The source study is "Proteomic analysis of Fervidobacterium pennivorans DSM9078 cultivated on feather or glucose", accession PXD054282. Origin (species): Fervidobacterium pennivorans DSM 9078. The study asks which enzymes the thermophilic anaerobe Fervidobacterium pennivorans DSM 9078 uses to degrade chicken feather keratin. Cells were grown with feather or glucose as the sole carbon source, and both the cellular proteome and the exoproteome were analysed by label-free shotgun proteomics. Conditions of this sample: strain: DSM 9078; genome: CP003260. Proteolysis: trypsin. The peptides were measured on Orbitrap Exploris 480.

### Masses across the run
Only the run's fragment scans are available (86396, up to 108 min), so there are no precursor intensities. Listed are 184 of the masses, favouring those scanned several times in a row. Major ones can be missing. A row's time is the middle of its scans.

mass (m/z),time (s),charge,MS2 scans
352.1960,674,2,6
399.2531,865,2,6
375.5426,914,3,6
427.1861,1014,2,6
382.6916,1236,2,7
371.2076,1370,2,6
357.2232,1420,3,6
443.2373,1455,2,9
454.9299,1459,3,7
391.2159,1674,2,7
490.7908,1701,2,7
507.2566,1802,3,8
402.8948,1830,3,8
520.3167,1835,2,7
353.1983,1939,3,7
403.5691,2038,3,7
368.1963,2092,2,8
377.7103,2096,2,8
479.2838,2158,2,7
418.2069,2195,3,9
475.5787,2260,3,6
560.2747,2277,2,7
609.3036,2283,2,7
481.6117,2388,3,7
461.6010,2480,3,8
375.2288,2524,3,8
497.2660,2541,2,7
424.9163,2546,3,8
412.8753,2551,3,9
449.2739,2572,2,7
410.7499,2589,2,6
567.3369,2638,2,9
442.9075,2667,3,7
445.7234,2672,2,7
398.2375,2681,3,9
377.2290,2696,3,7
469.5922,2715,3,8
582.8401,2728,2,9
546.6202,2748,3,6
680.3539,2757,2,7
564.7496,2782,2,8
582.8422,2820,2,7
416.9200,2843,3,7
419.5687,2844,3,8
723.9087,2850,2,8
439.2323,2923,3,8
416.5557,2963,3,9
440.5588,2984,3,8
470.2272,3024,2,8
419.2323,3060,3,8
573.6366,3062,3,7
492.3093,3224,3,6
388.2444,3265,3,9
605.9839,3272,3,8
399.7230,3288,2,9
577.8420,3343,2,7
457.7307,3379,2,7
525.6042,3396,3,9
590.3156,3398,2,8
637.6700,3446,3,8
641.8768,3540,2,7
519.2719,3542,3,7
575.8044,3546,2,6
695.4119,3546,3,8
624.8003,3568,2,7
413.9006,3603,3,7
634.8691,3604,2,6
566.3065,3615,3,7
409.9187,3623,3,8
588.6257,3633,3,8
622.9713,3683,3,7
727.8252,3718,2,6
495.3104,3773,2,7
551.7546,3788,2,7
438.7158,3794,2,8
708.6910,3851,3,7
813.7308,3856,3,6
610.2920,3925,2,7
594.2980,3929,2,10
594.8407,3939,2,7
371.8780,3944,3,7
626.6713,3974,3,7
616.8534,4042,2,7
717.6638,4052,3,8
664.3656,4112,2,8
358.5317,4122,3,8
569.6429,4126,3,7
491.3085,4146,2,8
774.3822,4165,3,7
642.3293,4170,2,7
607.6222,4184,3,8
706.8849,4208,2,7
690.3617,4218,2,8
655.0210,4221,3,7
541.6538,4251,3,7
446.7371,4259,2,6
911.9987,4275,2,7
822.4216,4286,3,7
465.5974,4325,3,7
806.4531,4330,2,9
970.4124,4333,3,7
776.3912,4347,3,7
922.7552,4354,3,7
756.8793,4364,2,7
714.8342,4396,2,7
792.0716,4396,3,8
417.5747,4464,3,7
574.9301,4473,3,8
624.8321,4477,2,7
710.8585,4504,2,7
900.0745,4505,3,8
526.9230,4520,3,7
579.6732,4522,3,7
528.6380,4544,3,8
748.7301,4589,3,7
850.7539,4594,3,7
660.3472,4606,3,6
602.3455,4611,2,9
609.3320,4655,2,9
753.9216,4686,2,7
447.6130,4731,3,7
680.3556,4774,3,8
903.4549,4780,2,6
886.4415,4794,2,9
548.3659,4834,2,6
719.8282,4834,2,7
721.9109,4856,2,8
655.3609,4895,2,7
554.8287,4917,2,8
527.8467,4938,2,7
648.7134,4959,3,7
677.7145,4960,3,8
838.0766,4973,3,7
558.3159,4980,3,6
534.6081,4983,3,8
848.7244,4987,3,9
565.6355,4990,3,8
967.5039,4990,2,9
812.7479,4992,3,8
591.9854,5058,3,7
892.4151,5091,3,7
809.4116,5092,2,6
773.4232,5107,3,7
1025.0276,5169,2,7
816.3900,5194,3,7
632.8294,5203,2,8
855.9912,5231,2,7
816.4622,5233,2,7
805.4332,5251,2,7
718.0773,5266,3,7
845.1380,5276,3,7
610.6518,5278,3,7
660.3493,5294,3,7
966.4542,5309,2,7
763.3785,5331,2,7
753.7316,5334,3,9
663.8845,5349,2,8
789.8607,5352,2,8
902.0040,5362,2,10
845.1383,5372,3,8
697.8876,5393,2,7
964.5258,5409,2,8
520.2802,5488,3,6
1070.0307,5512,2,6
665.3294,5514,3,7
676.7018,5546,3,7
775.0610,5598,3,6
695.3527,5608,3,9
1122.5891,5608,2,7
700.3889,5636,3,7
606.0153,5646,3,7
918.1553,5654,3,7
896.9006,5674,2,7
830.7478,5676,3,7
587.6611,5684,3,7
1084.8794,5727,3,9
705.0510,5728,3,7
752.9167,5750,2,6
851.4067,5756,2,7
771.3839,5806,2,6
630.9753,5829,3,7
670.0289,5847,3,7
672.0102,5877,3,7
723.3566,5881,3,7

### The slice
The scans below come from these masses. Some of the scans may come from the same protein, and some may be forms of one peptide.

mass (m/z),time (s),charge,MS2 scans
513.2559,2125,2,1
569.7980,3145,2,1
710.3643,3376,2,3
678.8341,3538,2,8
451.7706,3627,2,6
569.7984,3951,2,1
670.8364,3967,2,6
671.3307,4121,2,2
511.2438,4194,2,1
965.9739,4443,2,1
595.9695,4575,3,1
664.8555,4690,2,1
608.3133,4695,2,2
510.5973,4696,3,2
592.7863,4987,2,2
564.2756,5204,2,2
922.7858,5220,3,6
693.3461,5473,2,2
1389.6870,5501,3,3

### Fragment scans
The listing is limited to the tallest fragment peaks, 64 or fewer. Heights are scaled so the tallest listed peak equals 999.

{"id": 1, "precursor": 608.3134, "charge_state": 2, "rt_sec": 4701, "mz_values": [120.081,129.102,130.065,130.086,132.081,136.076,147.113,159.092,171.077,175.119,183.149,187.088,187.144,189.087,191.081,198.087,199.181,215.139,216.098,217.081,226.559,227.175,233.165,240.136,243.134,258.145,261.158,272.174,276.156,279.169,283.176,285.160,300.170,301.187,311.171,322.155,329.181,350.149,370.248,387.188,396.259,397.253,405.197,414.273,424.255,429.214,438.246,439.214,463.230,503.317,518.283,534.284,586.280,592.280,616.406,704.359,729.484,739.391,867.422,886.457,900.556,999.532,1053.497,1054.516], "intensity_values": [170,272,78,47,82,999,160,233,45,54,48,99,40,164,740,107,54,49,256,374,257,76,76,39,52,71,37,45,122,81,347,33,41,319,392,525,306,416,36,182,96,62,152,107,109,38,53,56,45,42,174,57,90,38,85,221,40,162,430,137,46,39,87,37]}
Peak labels: 217.081 (b2) | 283.176 (y3-H2O) | 301.187 (y3) | 129.102 (y1-H2O) | 120.081 (imm. F) | 189.087 (a2) | 739.391 (y7) | 147.113 (y1) | 886.457 (y8) | 438.246 (y4) | 130.086 (y1-NH3) | 999.532 (y9)
Sequence: SELFGMIHPGK 0.99
Protein: Peroxiredoxin (Ferpe_1805, H9UEB5)

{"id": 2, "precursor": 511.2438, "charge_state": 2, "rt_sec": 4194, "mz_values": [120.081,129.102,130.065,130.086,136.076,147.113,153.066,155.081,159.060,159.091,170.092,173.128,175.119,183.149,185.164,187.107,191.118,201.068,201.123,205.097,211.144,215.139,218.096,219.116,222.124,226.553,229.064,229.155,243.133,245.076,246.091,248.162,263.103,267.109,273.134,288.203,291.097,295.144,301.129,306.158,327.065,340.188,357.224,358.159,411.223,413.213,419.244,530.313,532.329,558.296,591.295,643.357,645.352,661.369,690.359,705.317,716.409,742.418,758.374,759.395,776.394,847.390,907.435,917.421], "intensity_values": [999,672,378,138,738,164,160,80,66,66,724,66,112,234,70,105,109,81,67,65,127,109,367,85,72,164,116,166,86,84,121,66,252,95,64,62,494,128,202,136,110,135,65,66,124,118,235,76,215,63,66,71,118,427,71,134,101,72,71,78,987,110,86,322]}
Peak labels: 776.394 (y6) | 661.369 (y5) | 218.096 (a2) | 419.244 (y3) | 532.329 (y4) | 306.158 (y2) | 246.091 (b2) | 229.064 (b2-NH3) | 907.435 (y7) | 643.357 (y5-H2O) | 758.374 (y6-H2O) | 358.159 (int. DEI)
Sequence: NMDEILRM 0.99
Protein: Peroxiredoxin (Ferpe_1805, H9UEB5)

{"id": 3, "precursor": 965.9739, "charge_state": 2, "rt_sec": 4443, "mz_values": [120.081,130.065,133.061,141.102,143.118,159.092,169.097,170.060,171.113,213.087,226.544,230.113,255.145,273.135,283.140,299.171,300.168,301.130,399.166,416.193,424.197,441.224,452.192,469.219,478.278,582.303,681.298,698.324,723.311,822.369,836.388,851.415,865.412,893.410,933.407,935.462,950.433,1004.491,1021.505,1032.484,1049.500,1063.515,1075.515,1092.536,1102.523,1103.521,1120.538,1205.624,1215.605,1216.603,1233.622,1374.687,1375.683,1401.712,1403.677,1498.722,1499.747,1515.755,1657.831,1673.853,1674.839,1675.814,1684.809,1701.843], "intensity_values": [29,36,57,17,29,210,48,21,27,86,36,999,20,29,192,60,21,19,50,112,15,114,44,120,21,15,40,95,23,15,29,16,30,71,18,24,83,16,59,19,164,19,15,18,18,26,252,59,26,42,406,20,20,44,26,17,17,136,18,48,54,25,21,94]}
Peak labels: 230.113 (y2) | 1233.622 (b12) | 1120.538 (b11) | 159.092 (imm. W) | 283.140 (int. PAN) | 1049.500 (b10) | 1515.755 (b15) | 469.219 (int. PANW) | 416.193 (y3) | 698.324 (y6) | 1701.843 (b16) | 213.087 (y2-NH3) | 950.433 (b9) | 893.410 (b8) | 299.171 (b3) | 1205.624 (a12) | 1021.505 (y10-NH3) | 133.061 (y1) | 399.166 (y3-NH3) | 169.097 (int. PA) | 1401.712 (b14) | 1216.603 (b12-NH3) | 681.298 (y6-NH3) | 865.412 (y8-NH3) | 273.135 (int. NW-CO) | 143.118 (a2) | 171.113 (b2) | 1215.605 (b12-H2O) | 1103.521 (b11-NH3) | 1684.809 (b16-NH3) | 301.130 (int. NW) | 1092.536 (a11) | 933.407 (b9-NH3) | 1102.523 (b11-H2O) | 141.102 (int. PA-CO) | 1498.722 (b15-NH3) | 851.415 (b16^2+)
Sequence: GLQVNDEHGVALPANWPN 0.99
Protein: Peroxiredoxin (Ferpe_1805, H9UEB5)

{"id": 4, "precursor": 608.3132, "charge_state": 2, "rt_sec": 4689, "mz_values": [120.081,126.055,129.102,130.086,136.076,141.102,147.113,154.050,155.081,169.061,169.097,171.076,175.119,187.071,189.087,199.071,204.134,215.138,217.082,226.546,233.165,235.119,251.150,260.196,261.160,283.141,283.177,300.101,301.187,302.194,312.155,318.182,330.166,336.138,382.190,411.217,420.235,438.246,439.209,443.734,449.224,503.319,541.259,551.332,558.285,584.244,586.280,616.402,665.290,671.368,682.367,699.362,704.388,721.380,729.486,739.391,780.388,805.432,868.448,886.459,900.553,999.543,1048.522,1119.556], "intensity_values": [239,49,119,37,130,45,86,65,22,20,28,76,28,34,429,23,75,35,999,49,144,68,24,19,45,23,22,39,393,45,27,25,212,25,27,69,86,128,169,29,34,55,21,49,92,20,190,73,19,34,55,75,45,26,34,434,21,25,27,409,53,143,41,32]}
Same precursor as scan 1 and at about the same time. The peaks in common include scan 1's b2, y1, y3, y4, y7, y8 and y9.
Peak labels: 217.082 (b2) | 739.391 (y7) | 189.087 (a2) | 886.459 (y8) | 301.187 (y3) | 120.081 (imm. F) | 330.166 (b3) | 439.209 (int. GMIH) | 233.165 (int. LF-CO) | 999.543 (y9) | 438.246 (y4) | 129.102 (y1-H2O) | 147.113 (y1) | 420.235 (y4-H2O) | 204.134 (y2) | 235.119 (int. HP) | 682.367 (y6) | 551.332 (y5) | 261.160 (int. LF) | 130.086 (y1-NH3) | 449.224 (int. LFGM) | 443.734 (y8^2+) | 312.155 (b3-H2O) | 382.190 (int. MIH) | 318.182 (int. LFG) | 336.138 (int. FGM) | 251.150 (int. IH) | 199.071 (b2-H2O) | 283.177 (y3-H2O) | 155.081 (int. PG) | 665.290 (b6)
Sequence: SELFGMIHPGK 0.99
Protein: Peroxiredoxin (Ferpe_1805, H9UEB5)

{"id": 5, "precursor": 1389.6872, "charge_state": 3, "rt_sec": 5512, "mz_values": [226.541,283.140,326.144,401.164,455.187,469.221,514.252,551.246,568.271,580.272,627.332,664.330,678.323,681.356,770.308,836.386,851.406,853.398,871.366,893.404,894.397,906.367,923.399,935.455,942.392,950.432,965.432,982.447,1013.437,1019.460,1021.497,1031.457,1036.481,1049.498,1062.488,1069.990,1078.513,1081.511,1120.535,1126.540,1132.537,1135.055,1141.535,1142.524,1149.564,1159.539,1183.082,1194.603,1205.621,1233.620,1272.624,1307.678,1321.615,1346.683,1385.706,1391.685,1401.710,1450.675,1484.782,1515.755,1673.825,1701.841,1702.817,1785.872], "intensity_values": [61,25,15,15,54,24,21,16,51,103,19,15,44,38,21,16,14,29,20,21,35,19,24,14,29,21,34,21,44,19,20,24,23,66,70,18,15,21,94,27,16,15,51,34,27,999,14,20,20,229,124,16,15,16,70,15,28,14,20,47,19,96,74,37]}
Compared with scan 3, this peptide measures about 2236.11 Da heavier. The peaks in common include scan 3's b8, b9, b10, b11, b12, b14, b15 and b16.
Peak labels: 1159.539 (y11) | 1233.620 (b12) | 1272.624 (y12) | 580.272 (y11^2+) | 1701.841 (b16) | 1120.535 (b11) | 1062.488 (y10) | 1385.706 (y13) | 1049.498 (b10) | 455.187 (int. PNNE) | 1141.535 (y11-H2O) | 568.271 (int. PNNEL) | 1515.755 (b15) | 678.323 (y6) | 681.356 (int. PNNELI) | 1785.872 (y17) | 894.397 (y8) | 965.432 (y9) | 1142.524 (y11-NH3) | 1401.710 (b14) | 1126.540 (b21-NH3^2+) | 283.140 (int. PAN) | 469.221 (int. PANW) | 893.404 (b8) | 950.432 (b9) | 1484.782 (y14) | 1205.621 (a12) | 1069.990 (b20-NH3^2+) | 1135.055 (b21^2+) | 1391.685 (b26^2+) | 401.164 (int. GDEV) | 326.144 (int. PNN) | 1078.513 (b20^2+) | 1183.082 (b22-NH3^2+)
Sequence: GLQVNDEHGVALPANWPNNELIGDEVIIPPATDC(cam)QTAAK 0.99
Protein: Peroxiredoxin (Ferpe_1805, H9UEB5)

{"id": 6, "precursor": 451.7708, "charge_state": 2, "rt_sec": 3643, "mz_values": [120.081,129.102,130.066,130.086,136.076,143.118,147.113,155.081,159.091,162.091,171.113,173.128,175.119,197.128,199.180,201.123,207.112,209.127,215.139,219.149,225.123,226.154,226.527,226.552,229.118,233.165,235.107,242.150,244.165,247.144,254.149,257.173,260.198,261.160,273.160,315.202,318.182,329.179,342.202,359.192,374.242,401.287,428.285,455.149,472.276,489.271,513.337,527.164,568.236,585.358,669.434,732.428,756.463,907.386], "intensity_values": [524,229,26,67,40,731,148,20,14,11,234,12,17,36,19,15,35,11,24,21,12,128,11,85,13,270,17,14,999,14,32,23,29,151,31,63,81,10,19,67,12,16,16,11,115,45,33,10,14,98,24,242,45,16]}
Peak labels: 244.165 (y2) | 143.118 (a2) | 120.081 (imm. F) | 233.165 (int. FI-CO) | 732.428 (y6) | 171.113 (b2) | 129.102 (y1-H2O) | 261.160 (int. FI) | 147.113 (y1) | 226.154 (y2-H2O) | 472.276 (y4) | 585.358 (y5) | 318.182 (b3) | 130.086 (y1-NH3) | 359.192 (y3) | 489.271 (int. FIID) | 219.149 (int. VF-CO) | 342.202 (int. IID) | 201.123 (int. ID-CO) | 247.144 (int. VF) | 229.118 (int. ID) | 374.242 (int. FII)
Sequence: AVFIIDPK 0.99
Protein: Peroxiredoxin (Ferpe_1805, H9UEB5)

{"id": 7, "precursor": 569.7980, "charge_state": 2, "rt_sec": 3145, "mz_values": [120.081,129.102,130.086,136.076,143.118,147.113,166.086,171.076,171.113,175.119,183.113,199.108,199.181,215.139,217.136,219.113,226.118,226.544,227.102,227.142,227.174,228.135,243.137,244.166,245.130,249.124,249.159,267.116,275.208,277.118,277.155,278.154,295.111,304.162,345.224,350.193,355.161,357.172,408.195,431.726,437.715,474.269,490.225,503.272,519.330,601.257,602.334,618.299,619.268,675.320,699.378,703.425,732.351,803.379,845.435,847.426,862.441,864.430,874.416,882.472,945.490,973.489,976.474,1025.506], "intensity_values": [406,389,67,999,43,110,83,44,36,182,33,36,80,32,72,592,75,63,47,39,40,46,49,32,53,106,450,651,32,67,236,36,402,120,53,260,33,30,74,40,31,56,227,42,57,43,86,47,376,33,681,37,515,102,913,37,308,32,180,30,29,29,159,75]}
Peak labels: 136.076 (imm. Y) | 699.378 (y6) | 249.159 (a2) | 862.441 (y7) | 350.193 (y6^2+) | 277.155 (b2) | 175.119 (y1) | 1025.506 (y8) | 474.269 (y4) | 345.224 (y3) | 431.726 (y7^2+) | 355.161 (int. PQE)
Sequence: LYYPQELGR 0.99
Protein: Peroxiredoxin (Ferpe_1805, H9UEB5)

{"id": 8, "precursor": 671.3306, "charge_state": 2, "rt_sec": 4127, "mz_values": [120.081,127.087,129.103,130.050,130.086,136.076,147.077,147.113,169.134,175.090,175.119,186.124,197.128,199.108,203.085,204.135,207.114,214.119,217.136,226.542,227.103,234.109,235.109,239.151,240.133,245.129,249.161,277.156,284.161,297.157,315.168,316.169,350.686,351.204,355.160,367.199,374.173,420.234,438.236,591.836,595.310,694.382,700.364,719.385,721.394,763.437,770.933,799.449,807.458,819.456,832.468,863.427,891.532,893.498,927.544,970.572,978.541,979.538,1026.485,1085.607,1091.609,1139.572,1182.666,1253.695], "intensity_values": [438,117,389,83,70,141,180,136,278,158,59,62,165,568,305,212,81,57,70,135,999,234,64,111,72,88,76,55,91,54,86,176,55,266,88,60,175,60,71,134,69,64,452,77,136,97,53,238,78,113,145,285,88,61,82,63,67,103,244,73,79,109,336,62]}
Peak labels: 700.364 (y6) | 203.085 (b2) | 863.427 (y7) | 1026.485 (y8) | 316.169 (b3) | 175.090 (a2) | 136.076 (imm. Y) | 1139.572 (y9) | 175.119 (y1) | 350.686 (y6^2+)
Sequence: AMLYYPQ(deam)ELGR 0.90
Protein: Peroxiredoxin (Ferpe_1805, H9UEB5)

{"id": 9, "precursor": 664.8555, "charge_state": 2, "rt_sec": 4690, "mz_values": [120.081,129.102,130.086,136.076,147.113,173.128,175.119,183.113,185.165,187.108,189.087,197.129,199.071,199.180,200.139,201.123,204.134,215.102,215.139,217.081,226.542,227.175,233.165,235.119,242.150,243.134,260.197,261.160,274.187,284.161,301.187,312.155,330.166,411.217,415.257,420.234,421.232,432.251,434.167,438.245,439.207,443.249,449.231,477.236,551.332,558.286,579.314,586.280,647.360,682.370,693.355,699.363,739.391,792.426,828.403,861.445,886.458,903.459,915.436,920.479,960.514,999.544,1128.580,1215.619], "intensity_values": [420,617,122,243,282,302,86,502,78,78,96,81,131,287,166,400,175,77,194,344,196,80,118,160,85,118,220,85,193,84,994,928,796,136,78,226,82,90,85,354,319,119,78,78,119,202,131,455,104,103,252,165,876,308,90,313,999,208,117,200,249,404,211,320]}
Compared with scan 1, this peptide measures about 113.08 Da heavier. Shared peaks include that scan's y1, y3, y4, y7, y8 and y9. Shifted by that mass: that scan's b2 to 330.166 (b3 here).
Peak labels: 886.458 (y8) | 301.187 (y3) | 312.155 (b3-H2O) | 739.391 (y7) | 330.166 (b3) | 129.102 (y1-H2O) | 183.113 (b2-H2O) | 120.081 (imm. F) | 999.544 (y9) | 201.123 (b2) | 438.245 (y4) | 217.081 (int. SE) | 1215.619 (y11) | 173.128 (a2) | 147.113 (y1) | 420.234 (y4-H2O) | 1128.580 (y10) | 215.139 (int. EL-CO) | 204.134 (y2) | 235.119 (int. HP) | 199.071 (int. SE-H2O) | 130.086 (y1-NH3) | 551.332 (y5) | 443.249 (b4) | 243.134 (int. EL) | 233.165 (int. LF-CO) | 682.370 (y6) | 189.087 (int. SE-CO) | 261.160 (int. LF) | 284.161 (y3-NH3) | 187.108 (y2-NH3) | 477.236 (int. SELF) | 415.257 (a4)
Sequence: ISELFGMIHPGK 0.99
Protein: Peroxiredoxin (Ferpe_1805, H9UEB5)

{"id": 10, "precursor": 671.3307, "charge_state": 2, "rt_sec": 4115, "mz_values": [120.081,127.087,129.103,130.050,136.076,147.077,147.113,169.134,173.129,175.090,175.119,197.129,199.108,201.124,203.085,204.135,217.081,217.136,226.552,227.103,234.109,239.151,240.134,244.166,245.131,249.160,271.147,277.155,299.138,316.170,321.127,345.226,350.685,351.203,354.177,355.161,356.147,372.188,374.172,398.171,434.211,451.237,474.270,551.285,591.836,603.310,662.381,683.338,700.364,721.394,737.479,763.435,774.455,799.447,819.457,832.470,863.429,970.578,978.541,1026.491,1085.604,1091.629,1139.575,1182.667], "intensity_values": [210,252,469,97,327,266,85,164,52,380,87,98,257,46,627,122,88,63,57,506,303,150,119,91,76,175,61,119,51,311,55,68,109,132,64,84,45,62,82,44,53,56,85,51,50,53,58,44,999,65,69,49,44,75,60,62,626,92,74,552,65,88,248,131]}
Same precursor as scan 8 and at about the same time. Shared peaks include scan 8's b2, b3, y1, y6, y6^2+, y7, y8 and y9.
Peak labels: 700.364 (y6) | 203.085 (b2) | 863.429 (y7) | 1026.491 (y8) | 227.103 (int. PQ(deam)) | 175.090 (a2) | 136.076 (imm. Y) | 316.170 (b3) | 199.108 (int. PQ(deam)-CO) | 1139.575 (y9) | 249.160 (int. LY-CO) | 277.155 (int. LY) | 350.685 (y6^2+) | 175.119 (y1) | 474.270 (y4) | 245.131 (int. ML) | 345.226 (y3) | 217.136 (int. ML-CO) | 603.310 (y5) | 356.147 (int. PQ(deam)E) | 683.338 (y6-NH3)
Sequence: AMLYYPQ(deam)ELGR 0.98
Protein: Peroxiredoxin (Ferpe_1805, H9UEB5)

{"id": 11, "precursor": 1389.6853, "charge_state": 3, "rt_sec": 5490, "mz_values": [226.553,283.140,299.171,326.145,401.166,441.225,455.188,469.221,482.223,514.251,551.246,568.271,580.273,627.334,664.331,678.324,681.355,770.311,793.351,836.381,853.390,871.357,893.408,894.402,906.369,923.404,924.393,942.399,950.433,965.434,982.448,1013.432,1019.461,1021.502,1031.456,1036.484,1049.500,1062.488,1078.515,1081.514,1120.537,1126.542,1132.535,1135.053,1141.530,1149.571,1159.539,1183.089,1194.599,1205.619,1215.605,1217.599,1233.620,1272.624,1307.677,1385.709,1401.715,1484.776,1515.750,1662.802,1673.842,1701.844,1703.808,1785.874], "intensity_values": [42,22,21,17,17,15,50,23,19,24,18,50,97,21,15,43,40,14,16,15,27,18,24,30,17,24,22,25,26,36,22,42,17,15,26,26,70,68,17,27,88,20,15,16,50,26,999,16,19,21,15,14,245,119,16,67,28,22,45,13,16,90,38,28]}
Same precursor as scan 5 and at about the same time. Recurring here: that scan's y9, y10, y11, y11^2+, y12, y13, y14 and y17.
Peak labels: 1159.539 (y11) | 1233.620 (b12) | 1272.624 (y12) | 580.273 (y11^2+) | 1701.844 (b16) | 1120.537 (b11) | 1049.500 (b10) | 1062.488 (y10) | 1385.709 (y13) | 1141.530 (y11-H2O) | 568.271 (int. PNNEL) | 455.188 (int. PNNE) | 1515.750 (b15) | 678.324 (y6) | 681.355 (int. PNNELI) | 965.434 (y9) | 894.402 (y8) | 1785.874 (y17) | 1401.715 (b14) | 950.433 (b9) | 893.408 (b8) | 469.221 (int. PANW) | 1484.776 (y14) | 283.140 (int. PAN) | 1205.619 (a12) | 299.171 (b3) | 1126.542 (b21-NH3^2+) | 482.223 (int. PPATD) | 401.166 (int. GDEV) | 1078.515 (b20^2+) | 326.145 (int. PNN) | 1183.089 (b22-NH3^2+) | 1135.053 (b21^2+) | 1673.842 (a16) | 793.351 (y7) | 1021.502 (a10) | 1215.605 (b12-H2O)
Sequence: GLQVNDEHGVALPANWPNNELIGDEVIIPPATDC(cam)QTAAK 0.99
Protein: Peroxiredoxin (Ferpe_1805, H9UEB5)

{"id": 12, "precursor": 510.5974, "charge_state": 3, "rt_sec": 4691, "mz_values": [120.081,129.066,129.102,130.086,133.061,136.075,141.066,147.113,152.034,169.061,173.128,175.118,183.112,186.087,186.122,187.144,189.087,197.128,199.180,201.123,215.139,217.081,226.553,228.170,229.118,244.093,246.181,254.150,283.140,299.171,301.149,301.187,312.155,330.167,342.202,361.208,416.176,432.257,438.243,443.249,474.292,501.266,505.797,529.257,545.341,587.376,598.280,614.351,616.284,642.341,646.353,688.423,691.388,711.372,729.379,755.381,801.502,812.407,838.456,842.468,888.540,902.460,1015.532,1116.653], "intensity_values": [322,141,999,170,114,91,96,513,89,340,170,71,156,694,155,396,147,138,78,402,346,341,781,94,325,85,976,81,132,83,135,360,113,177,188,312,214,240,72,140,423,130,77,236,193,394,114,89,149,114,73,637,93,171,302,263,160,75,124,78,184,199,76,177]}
Compared with scan 9, this peptide measures about 201.07 Da heavier. Recurring here: scan 9's y1, y3 and y4.
Peak labels: 129.102 (y1-H2O) | 186.087 (b2) | 147.113 (y1) | 301.187 (y3) | 169.061 (b2-NH3) | 120.081 (imm. F) | 755.381 (y7) | 902.460 (y8) | 330.167 (int. ISE) | 130.086 (y1-NH3) | 186.122 (y2-H2O) | 443.249 (int. ISEL) | 838.456 (y8-CH4SO) | 312.155 (int. ISE-H2O) | 691.388 (y7-CH4SO) | 299.171 (b3) | 1015.532 (y9) | 438.243 (y4)
Sequence: GQISELFGM(ox)IHPGK 0.99
Protein: Peroxiredoxin (Ferpe_1805, H9UEB5)
Probably co-isolated: LDGKDISLTLLDVK, 3+, precursor 510.63. Ions: 229.118 (b2) | 246.181 (y2) | 361.208 (y3) | 474.292 (y4) | 529.257 (b5) | 587.376 (y5) | 642.341 (b6) | 688.423 (y6) | 729.379 (b7) | 801.502 (y7) | 888.540 (y8) | 1116.653 (y10)

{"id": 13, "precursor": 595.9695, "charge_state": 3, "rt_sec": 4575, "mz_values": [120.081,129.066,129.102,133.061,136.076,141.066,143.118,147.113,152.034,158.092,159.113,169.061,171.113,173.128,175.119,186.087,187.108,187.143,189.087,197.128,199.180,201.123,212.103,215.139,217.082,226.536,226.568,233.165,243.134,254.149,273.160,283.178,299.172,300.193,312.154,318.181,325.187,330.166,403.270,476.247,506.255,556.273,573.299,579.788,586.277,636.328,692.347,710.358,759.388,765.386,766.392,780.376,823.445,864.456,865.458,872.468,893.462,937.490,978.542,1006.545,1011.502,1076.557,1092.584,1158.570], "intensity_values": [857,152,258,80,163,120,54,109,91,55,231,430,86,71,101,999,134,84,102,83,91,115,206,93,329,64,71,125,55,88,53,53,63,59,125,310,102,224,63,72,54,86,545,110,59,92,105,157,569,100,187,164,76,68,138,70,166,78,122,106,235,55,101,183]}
Against scan 12, the neutral mass is about 256.12 Da heavier. Shared peaks include that scan's b2 and b3. Moved by the same mass: scan 12's y7 to 1011.502 (y10 here), y8 to 1158.570 (y11 here).
Peak labels: 186.087 (b2) | 120.081 (imm. F) | 573.299 (y6) | 169.061 (b2-NH3) | 217.082 (y2-NH3) | 318.181 (int. LFG) | 1011.502 (y10) | 330.166 (int. ISE) | 1158.570 (y11) | 710.358 (y7) | 312.154 (int. ISE-H2O) | 201.123 (int. IS) | 579.788 (y11^2+) | 692.347 (y7-H2O) | 215.139 (int. EL-CO) | 636.328 (y12^2+) | 556.273 (y6-NH3) | 133.061 (y1) | 823.445 (y8) | 476.247 (y5) | 173.128 (int. IS-CO) | 299.172 (b3) | 158.092 (a2) | 243.134 (int. EL) | 506.255 (y10^2+) | 283.178 (int. PGK)
Sequence: GQISELFGMIHPGKGTN 0.99
Protein: Peroxiredoxin (Ferpe_1805, H9UEB5)

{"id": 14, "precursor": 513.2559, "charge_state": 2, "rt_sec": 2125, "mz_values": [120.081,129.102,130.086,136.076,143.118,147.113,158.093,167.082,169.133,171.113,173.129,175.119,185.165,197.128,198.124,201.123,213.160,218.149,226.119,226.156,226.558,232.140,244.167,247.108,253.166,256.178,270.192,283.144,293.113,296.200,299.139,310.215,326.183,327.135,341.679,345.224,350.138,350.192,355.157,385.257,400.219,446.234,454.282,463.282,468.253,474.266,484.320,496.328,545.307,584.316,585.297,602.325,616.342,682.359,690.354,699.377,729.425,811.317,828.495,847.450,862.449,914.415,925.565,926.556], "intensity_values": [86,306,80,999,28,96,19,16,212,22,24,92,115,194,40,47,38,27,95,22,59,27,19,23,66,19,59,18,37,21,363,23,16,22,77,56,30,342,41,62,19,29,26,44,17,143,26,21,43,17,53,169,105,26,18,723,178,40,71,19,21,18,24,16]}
Compared with scan 7, the neutral mass is about 113.08 Da lighter. The peaks in common include scan 7's y1, y3, y4, y6, y6^2+ and y7.
Peak labels: 136.076 (imm. Y) | 699.377 (y6) | 299.139 (a2) | 350.192 (y6^2+) | 602.325 (y5) | 474.266 (y4) | 226.119 (int. PQ) | 175.119 (y1) | 341.679 (y6-NH3^2+) | 345.224 (y3) | 585.297 (y5-NH3) | 198.124 (int. PQ-CO) | 143.118 (int. LG-CO) | 232.140 (y2) | 171.113 (int. LG) | 327.135 (b2) | 862.449 (y7) | 158.093 (y1-NH3) | 584.316 (y5-H2O)
Sequence: YYPQELGR 0.99
Protein: Peroxiredoxin (Ferpe_1805, H9UEB5)

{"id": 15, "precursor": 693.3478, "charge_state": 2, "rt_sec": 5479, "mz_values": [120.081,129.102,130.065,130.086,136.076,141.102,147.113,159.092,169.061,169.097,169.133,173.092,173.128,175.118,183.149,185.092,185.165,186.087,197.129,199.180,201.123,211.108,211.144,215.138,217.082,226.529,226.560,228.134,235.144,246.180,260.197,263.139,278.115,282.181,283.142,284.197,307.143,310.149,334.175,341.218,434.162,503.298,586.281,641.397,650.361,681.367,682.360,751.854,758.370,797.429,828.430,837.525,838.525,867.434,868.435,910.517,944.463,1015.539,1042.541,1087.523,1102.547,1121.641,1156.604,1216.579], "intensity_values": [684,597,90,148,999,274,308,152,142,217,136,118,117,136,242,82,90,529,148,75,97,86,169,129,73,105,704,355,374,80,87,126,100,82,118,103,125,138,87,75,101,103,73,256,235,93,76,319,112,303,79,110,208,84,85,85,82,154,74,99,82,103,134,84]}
Relative to scan 13, the neutral mass is about 400.21 Da lighter. Shared peaks include scan 13's b2. Moved by the same mass: that scan's y6 to 173.092 (y2 here), y7 to 310.149 (y3 here), y11 to 758.370 (y7 here).
Peak labels: 120.081 (imm. F) | 186.087 (b2) | 169.061 (b2-NH3) | 310.149 (y3) | 173.092 (y2) | 758.370 (y7) | 1087.523 (y10)
Sequence: GQISELFGMIHPG 0.65
Protein: Peroxiredoxin (Ferpe_1805, H9UEB5), if the peptide is right

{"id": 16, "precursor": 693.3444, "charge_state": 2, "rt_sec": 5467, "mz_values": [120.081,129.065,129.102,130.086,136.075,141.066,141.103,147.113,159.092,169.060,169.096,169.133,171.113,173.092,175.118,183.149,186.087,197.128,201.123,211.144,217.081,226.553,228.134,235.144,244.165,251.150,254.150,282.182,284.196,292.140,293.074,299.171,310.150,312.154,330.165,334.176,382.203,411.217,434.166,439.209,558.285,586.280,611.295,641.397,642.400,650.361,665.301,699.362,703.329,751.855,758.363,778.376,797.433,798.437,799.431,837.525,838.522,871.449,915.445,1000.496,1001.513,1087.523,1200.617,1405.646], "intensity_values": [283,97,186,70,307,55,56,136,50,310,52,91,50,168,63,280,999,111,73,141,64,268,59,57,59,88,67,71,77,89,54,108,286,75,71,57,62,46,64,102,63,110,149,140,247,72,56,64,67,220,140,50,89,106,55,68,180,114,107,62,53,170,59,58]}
Relative to scan 13, the neutral mass is about 400.21 Da lighter. The peaks in common include that scan's b2 and b3. Moved by the same mass: scan 13's y6 to 173.092 (y2 here), y7 to 310.150 (y3 here), y10 to 611.295 (y6 here), y11 to 758.363 (y7 here).
Peak labels: 186.087 (b2) | 169.060 (b2-NH3) | 310.150 (y3) | 120.081 (imm. F) | 1087.523 (y10) | 173.092 (y2) | 611.295 (y6) | 758.363 (y7) | 871.449 (y8) | 299.171 (b3) | 439.209 (int. GMIH) | 292.140 (y3-H2O) | 312.154 (int. ISE-H2O) | 330.165 (int. ISE) | 1000.496 (y9) | 1200.617 (y11)
Sequence: GQISELFGMIHPG 0.99
Protein: Peroxiredoxin (Ferpe_1805, H9UEB5)

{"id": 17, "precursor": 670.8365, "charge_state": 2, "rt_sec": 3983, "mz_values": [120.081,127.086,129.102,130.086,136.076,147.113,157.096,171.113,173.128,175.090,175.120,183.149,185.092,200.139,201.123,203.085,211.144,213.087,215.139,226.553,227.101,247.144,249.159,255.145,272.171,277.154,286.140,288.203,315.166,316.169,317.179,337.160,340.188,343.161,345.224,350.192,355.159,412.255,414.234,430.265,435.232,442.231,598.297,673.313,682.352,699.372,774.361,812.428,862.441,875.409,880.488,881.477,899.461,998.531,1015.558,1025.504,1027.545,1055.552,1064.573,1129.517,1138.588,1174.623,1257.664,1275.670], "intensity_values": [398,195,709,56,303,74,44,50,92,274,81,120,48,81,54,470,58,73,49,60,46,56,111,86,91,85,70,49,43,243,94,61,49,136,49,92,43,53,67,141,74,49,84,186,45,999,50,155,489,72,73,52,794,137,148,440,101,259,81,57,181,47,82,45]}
Compared with scan 8, the neutral mass is about 0.99 Da lighter. The peaks in common include that scan's b2, b3 and y1. Shifted by that mass, divided by the ion's charge: that scan's y6 to 699.372, y6^2+ to 350.192, y7 to 862.441, y8 to 1025.504, y9 to 1138.588.
Peak labels: 699.372 (y6) | 862.441 (y7) | 203.085 (b2) | 1025.504 (y8) | 136.076 (imm. Y) | 175.090 (a2) | 316.169 (b3) | 1138.588 (y9) | 350.192 (y6^2+) | 175.120 (y1) | 345.224 (y3) | 682.352 (y6-NH3) | 355.159 (int. PQE)
Sequence: AMLYYPQELGR 0.99
Protein: Peroxiredoxin (Ferpe_1805, H9UEB5)

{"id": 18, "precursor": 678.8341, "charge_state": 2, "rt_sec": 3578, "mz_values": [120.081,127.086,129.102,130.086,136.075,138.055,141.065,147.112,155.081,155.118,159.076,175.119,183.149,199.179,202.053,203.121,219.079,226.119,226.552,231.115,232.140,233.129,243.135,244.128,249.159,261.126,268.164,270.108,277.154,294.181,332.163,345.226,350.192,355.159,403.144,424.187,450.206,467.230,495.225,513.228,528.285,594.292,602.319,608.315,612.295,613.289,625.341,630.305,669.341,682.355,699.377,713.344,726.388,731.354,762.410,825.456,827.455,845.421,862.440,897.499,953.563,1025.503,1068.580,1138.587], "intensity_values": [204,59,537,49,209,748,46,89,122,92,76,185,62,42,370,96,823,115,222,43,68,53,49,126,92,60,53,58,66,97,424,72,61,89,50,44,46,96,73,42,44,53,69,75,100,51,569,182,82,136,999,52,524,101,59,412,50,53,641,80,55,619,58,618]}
Relative to scan 17, the neutral mass is about 16.00 Da heavier. Shared peaks include that scan's y1, y3, y6, y6^2+, y7, y8 and y9. Shifted by that mass: that scan's b2 to 219.079, b3 to 332.163.
Peak labels: 699.377 (y6) | 219.079 (b2) | 862.440 (y7) | 1025.503 (y8) | 1138.587 (y9) | 332.163 (b3) | 136.075 (imm. Y) | 175.119 (y1) | 682.355 (y6-NH3) | 155.081 (b2-CH4SO) | 226.119 (int. PQ) | 467.230 (a4) | 249.159 (int. LY-CO) | 355.159 (int. PQE) | 495.225 (b4) | 345.226 (y3) | 602.319 (y5) | 232.140 (y2) | 277.154 (int. LY) | 350.192 (y6^2+) | 261.126 (int. M(ox)L) | 233.129 (int. M(ox)L-CO) | 594.292 (b5-CH4SO) | 268.164 (b3-CH4SO) | 845.421 (y7-NH3) | 243.135 (int. EL) | 424.187 (int. M(ox)LY)
Sequence: AM(ox)LYYPQELGR 0.99
Protein: Peroxiredoxin (Ferpe_1805, H9UEB5)

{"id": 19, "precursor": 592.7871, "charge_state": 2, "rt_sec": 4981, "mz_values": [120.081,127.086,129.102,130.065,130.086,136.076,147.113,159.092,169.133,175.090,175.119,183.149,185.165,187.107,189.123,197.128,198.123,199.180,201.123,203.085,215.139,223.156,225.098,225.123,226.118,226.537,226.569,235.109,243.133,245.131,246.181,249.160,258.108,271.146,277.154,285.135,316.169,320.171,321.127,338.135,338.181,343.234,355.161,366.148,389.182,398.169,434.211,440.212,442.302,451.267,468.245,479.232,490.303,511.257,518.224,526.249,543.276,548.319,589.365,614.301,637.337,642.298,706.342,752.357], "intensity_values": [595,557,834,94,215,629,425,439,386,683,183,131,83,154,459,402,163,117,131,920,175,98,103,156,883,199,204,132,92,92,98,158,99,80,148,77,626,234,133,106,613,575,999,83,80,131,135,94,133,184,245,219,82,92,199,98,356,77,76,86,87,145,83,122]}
Compared with scan 17, this peptide measures about 156.10 Da lighter. Recurring here: that scan's b2 and b3. Moved by the same mass: scan 17's y3 to 189.123 (y2 here), y6 to 543.276 (y5 here), y7 to 706.342 (y6 here).
Peak labels: 355.161 (int. PQE) | 203.085 (b2) | 175.090 (a2) | 136.076 (imm. Y) | 316.169 (b3) | 189.123 (y2) | 543.276 (y5) | 468.245 (int. PQEL) | 479.232 (b4) | 518.224 (int. YPQE) | 642.298 (b5) | 526.249 (y5-NH3) | 614.301 (a5) | 706.342 (y6) | 389.182 (int. YPQ)
Sequence: AMLYYPQELG 0.99
Protein: Peroxiredoxin (Ferpe_1805, H9UEB5)

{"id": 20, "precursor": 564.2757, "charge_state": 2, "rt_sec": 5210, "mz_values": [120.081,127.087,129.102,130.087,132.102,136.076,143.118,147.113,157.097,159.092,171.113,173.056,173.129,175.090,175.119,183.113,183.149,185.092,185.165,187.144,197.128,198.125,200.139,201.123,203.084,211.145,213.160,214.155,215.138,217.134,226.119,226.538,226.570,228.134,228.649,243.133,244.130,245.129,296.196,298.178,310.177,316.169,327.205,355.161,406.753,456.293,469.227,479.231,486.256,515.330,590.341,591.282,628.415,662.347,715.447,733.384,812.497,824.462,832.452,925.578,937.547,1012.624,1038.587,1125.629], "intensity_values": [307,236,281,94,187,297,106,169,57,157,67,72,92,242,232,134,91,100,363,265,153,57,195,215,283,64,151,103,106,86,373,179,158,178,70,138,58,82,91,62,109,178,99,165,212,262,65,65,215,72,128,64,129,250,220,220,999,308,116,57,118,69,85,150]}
Compared with scan 19, this peptide measures about 57.02 Da lighter. The peaks in common include that scan's b2, b3 and b4. Shifted by that mass: scan 19's y2 to 132.102 (y1 here), y5 to 486.256 (y4 here).
Peak labels: 136.076 (imm. Y) | 203.084 (b2) | 175.090 (a2) | 486.256 (y4) | 132.102 (y1) | 316.169 (b3) | 243.133 (y2-H2O) | 479.231 (b4) | 469.227 (y4-NH3)
Sequence: AMLYYPQEL 0.75
Protein: Peroxiredoxin (Ferpe_1805, H9UEB5), if the peptide is right

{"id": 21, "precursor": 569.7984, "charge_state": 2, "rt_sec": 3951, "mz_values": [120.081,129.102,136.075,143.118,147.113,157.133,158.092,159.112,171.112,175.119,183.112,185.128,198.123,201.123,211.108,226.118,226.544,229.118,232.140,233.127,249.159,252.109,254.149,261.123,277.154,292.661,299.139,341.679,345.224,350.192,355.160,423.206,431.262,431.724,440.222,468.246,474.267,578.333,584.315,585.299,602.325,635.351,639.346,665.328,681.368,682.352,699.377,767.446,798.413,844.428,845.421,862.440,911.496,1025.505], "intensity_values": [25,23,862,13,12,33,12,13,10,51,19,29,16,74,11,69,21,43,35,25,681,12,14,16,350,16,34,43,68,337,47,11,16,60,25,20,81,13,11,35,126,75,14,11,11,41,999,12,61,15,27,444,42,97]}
The same precursor as scan 7, but 13 min later. Recurring here: that scan's y1, y3, y4, y6, y6^2+, y7, y7^2+ and y8.
Peak labels: 699.377 (y6) | 136.075 (imm. Y) | 249.159 (a2) | 862.440 (y7) | 277.154 (b2) | 350.192 (y6^2+) | 602.325 (y5) | 1025.505 (y8) | 474.267 (y4) | 226.118 (int. PQ) | 345.224 (y3) | 431.724 (y7^2+) | 175.119 (y1) | 355.160 (int. PQE) | 341.679 (y6-NH3^2+) | 682.352 (y6-NH3) | 585.299 (y5-NH3) | 232.140 (y2) | 845.421 (y7-NH3) | 440.222 (b3) | 233.127 (int. YP-CO) | 468.246 (int. PQEL) | 261.123 (int. YP) | 198.123 (int. PQ-CO) | 292.661 (y5-H2O^2+) | 844.428 (y7-H2O) | 143.118 (int. LG-CO) | 158.092 (y1-NH3) | 584.315 (y5-H2O) | 423.206 (y7-NH3^2+) | 665.328 (b5) | 681.368 (y6-H2O) | 171.112 (int. LG)
Sequence: LYYPQELGR 0.99
Protein: Peroxiredoxin (Ferpe_1805, H9UEB5)

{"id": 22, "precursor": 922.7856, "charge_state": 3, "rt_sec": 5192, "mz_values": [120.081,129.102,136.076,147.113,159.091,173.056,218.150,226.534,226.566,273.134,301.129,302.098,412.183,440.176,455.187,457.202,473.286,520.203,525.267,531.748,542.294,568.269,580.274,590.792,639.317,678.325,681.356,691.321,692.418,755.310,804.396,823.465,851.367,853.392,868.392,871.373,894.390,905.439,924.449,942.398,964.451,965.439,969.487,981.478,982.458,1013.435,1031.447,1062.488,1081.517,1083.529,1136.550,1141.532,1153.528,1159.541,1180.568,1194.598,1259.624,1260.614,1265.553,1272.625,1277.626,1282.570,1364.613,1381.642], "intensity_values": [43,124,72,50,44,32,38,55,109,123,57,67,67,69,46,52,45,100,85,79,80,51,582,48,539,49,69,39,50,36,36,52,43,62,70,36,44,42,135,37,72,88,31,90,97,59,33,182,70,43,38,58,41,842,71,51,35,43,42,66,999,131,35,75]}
Relative to scan 11, the neutral mass is about 1400.70 Da lighter. Recurring here: that scan's y6, y8, y9, y10, y11, y11^2+ and y12.
Peak labels: 1159.541 (y11) | 580.274 (y11^2+) | 1062.488 (y10) | 1282.570 (b11) | 129.102 (y1-H2O) | 273.134 (a2) | 981.478 (b8) | 965.439 (y9) | 531.748 (y10^2+) | 1381.642 (b12) | 964.451 (b8-NH3) | 868.392 (b7) | 681.356 (int. PNNELI) | 302.098 (int. GDE) | 1272.625 (y12) | 1141.532 (y11-H2O) | 301.129 (b2) | 568.269 (int. PNNEL) | 147.113 (y1) | 678.325 (y6) | 455.187 (int. PNNE) | 894.390 (y8) | 159.091 (imm. W) | 851.367 (b7-NH3) | 1265.553 (b11-NH3) | 1153.528 (b10) | 218.150 (y2) | 755.310 (b6) | 1364.613 (b12-NH3) | 173.056 (int. GD)
Sequence: NWPNNELIGDEVIIPPATDC(cam)QTAAK 0.99
Protein: Peroxiredoxin (Ferpe_1805, H9UEB5)

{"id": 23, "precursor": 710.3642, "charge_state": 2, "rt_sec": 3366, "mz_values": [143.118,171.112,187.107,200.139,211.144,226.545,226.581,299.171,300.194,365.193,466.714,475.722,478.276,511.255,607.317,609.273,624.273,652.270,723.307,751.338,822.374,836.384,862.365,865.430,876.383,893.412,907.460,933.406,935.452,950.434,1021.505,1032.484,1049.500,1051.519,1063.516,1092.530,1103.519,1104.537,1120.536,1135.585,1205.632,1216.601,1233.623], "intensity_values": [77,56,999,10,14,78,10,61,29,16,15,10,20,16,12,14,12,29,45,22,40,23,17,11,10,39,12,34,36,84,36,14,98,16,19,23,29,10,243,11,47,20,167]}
Against scan 3, this peptide measures about 511.22 Da lighter. Recurring here: that scan's b2, b3, b8, b9, b10, b11 and b12. Shifted by that mass: that scan's y6 to 187.107 (y2 here).
Peak labels: 187.107 (y2) | 1120.536 (b11) | 1233.623 (b12) | 1049.500 (b10) | 950.434 (b9) | 143.118 (a2) | 299.171 (b3) | 171.112 (b2) | 1205.632 (a12) | 893.412 (b8) | 1021.505 (a10) | 933.406 (b9-NH3) | 1103.519 (b11-NH3) | 300.194 (y3) | 1216.601 (b12-NH3) | 365.193 (int. HGVA) | 466.714 (b9-H2O^2+) | 211.144 (int. LP) | 1032.484 (b10-NH3) | 1104.537 (y11-NH3) | 876.383 (b8-NH3) | 475.722 (b9^2+)
Sequence: GLQVNDEHGVALPA 0.99
Protein: Peroxiredoxin (Ferpe_1805, H9UEB5)

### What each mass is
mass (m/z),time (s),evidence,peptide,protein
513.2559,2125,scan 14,YYPQELGR,Peroxiredoxin (H9UEB5)
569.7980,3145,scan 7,LYYPQELGR,Peroxiredoxin (H9UEB5)
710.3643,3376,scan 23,GLQVNDEHGVALPA,Peroxiredoxin (H9UEB5)
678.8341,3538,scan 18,AM(ox)LYYPQELGR,Peroxiredoxin (H9UEB5)
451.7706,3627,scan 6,AVFIIDPK,Peroxiredoxin (H9UEB5)
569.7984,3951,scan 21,LYYPQELGR,Peroxiredoxin (H9UEB5)
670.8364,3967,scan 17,AMLYYPQELGR,Peroxiredoxin (H9UEB5)
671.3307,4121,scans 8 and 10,AMLYYPQ(deam)ELGR,Peroxiredoxin (H9UEB5)
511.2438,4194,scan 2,NMDEILRM,Peroxiredoxin (H9UEB5)
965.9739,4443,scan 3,GLQVNDEHGVALPANWPN,Peroxiredoxin (H9UEB5)
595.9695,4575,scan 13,GQISELFGMIHPGKGTN,Peroxiredoxin (H9UEB5)
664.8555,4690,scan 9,ISELFGMIHPGK,Peroxiredoxin (H9UEB5)
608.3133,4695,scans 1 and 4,SELFGMIHPGK,Peroxiredoxin (H9UEB5)
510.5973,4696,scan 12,GQISELFGM(ox)IHPGK,Peroxiredoxin (H9UEB5)
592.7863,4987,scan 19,AMLYYPQELG,Peroxiredoxin (H9UEB5)
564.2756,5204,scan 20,AMLYYPQEL (uncertain),"Peroxiredoxin (H9UEB5), if the peptide is right"
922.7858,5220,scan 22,NWPNNELIGDEVIIPPATDC(cam)QTAAK,Peroxiredoxin (H9UEB5)
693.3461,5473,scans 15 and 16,GQISELFGMIHPG,Peroxiredoxin (H9UEB5)
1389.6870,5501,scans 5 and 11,GLQVNDEHGVALPANWPNNELIGDEVIIPPATDC(cam)QTAAK,Peroxiredoxin (H9UEB5)

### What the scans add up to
- Scans 1, 2, 3, 4, 5, 6, 7, 8, 9, 10, 11, 12, 13, 14, 16, 17, 18, 19, 21, 22 and 23: 15 peptides of Peroxiredoxin (Ferpe_1805, H9UEB5). These scans cover residues 103-119, 123-130, 135-153 and 156-194 of its 212 residues. Scans 15 and 20 may belong here too.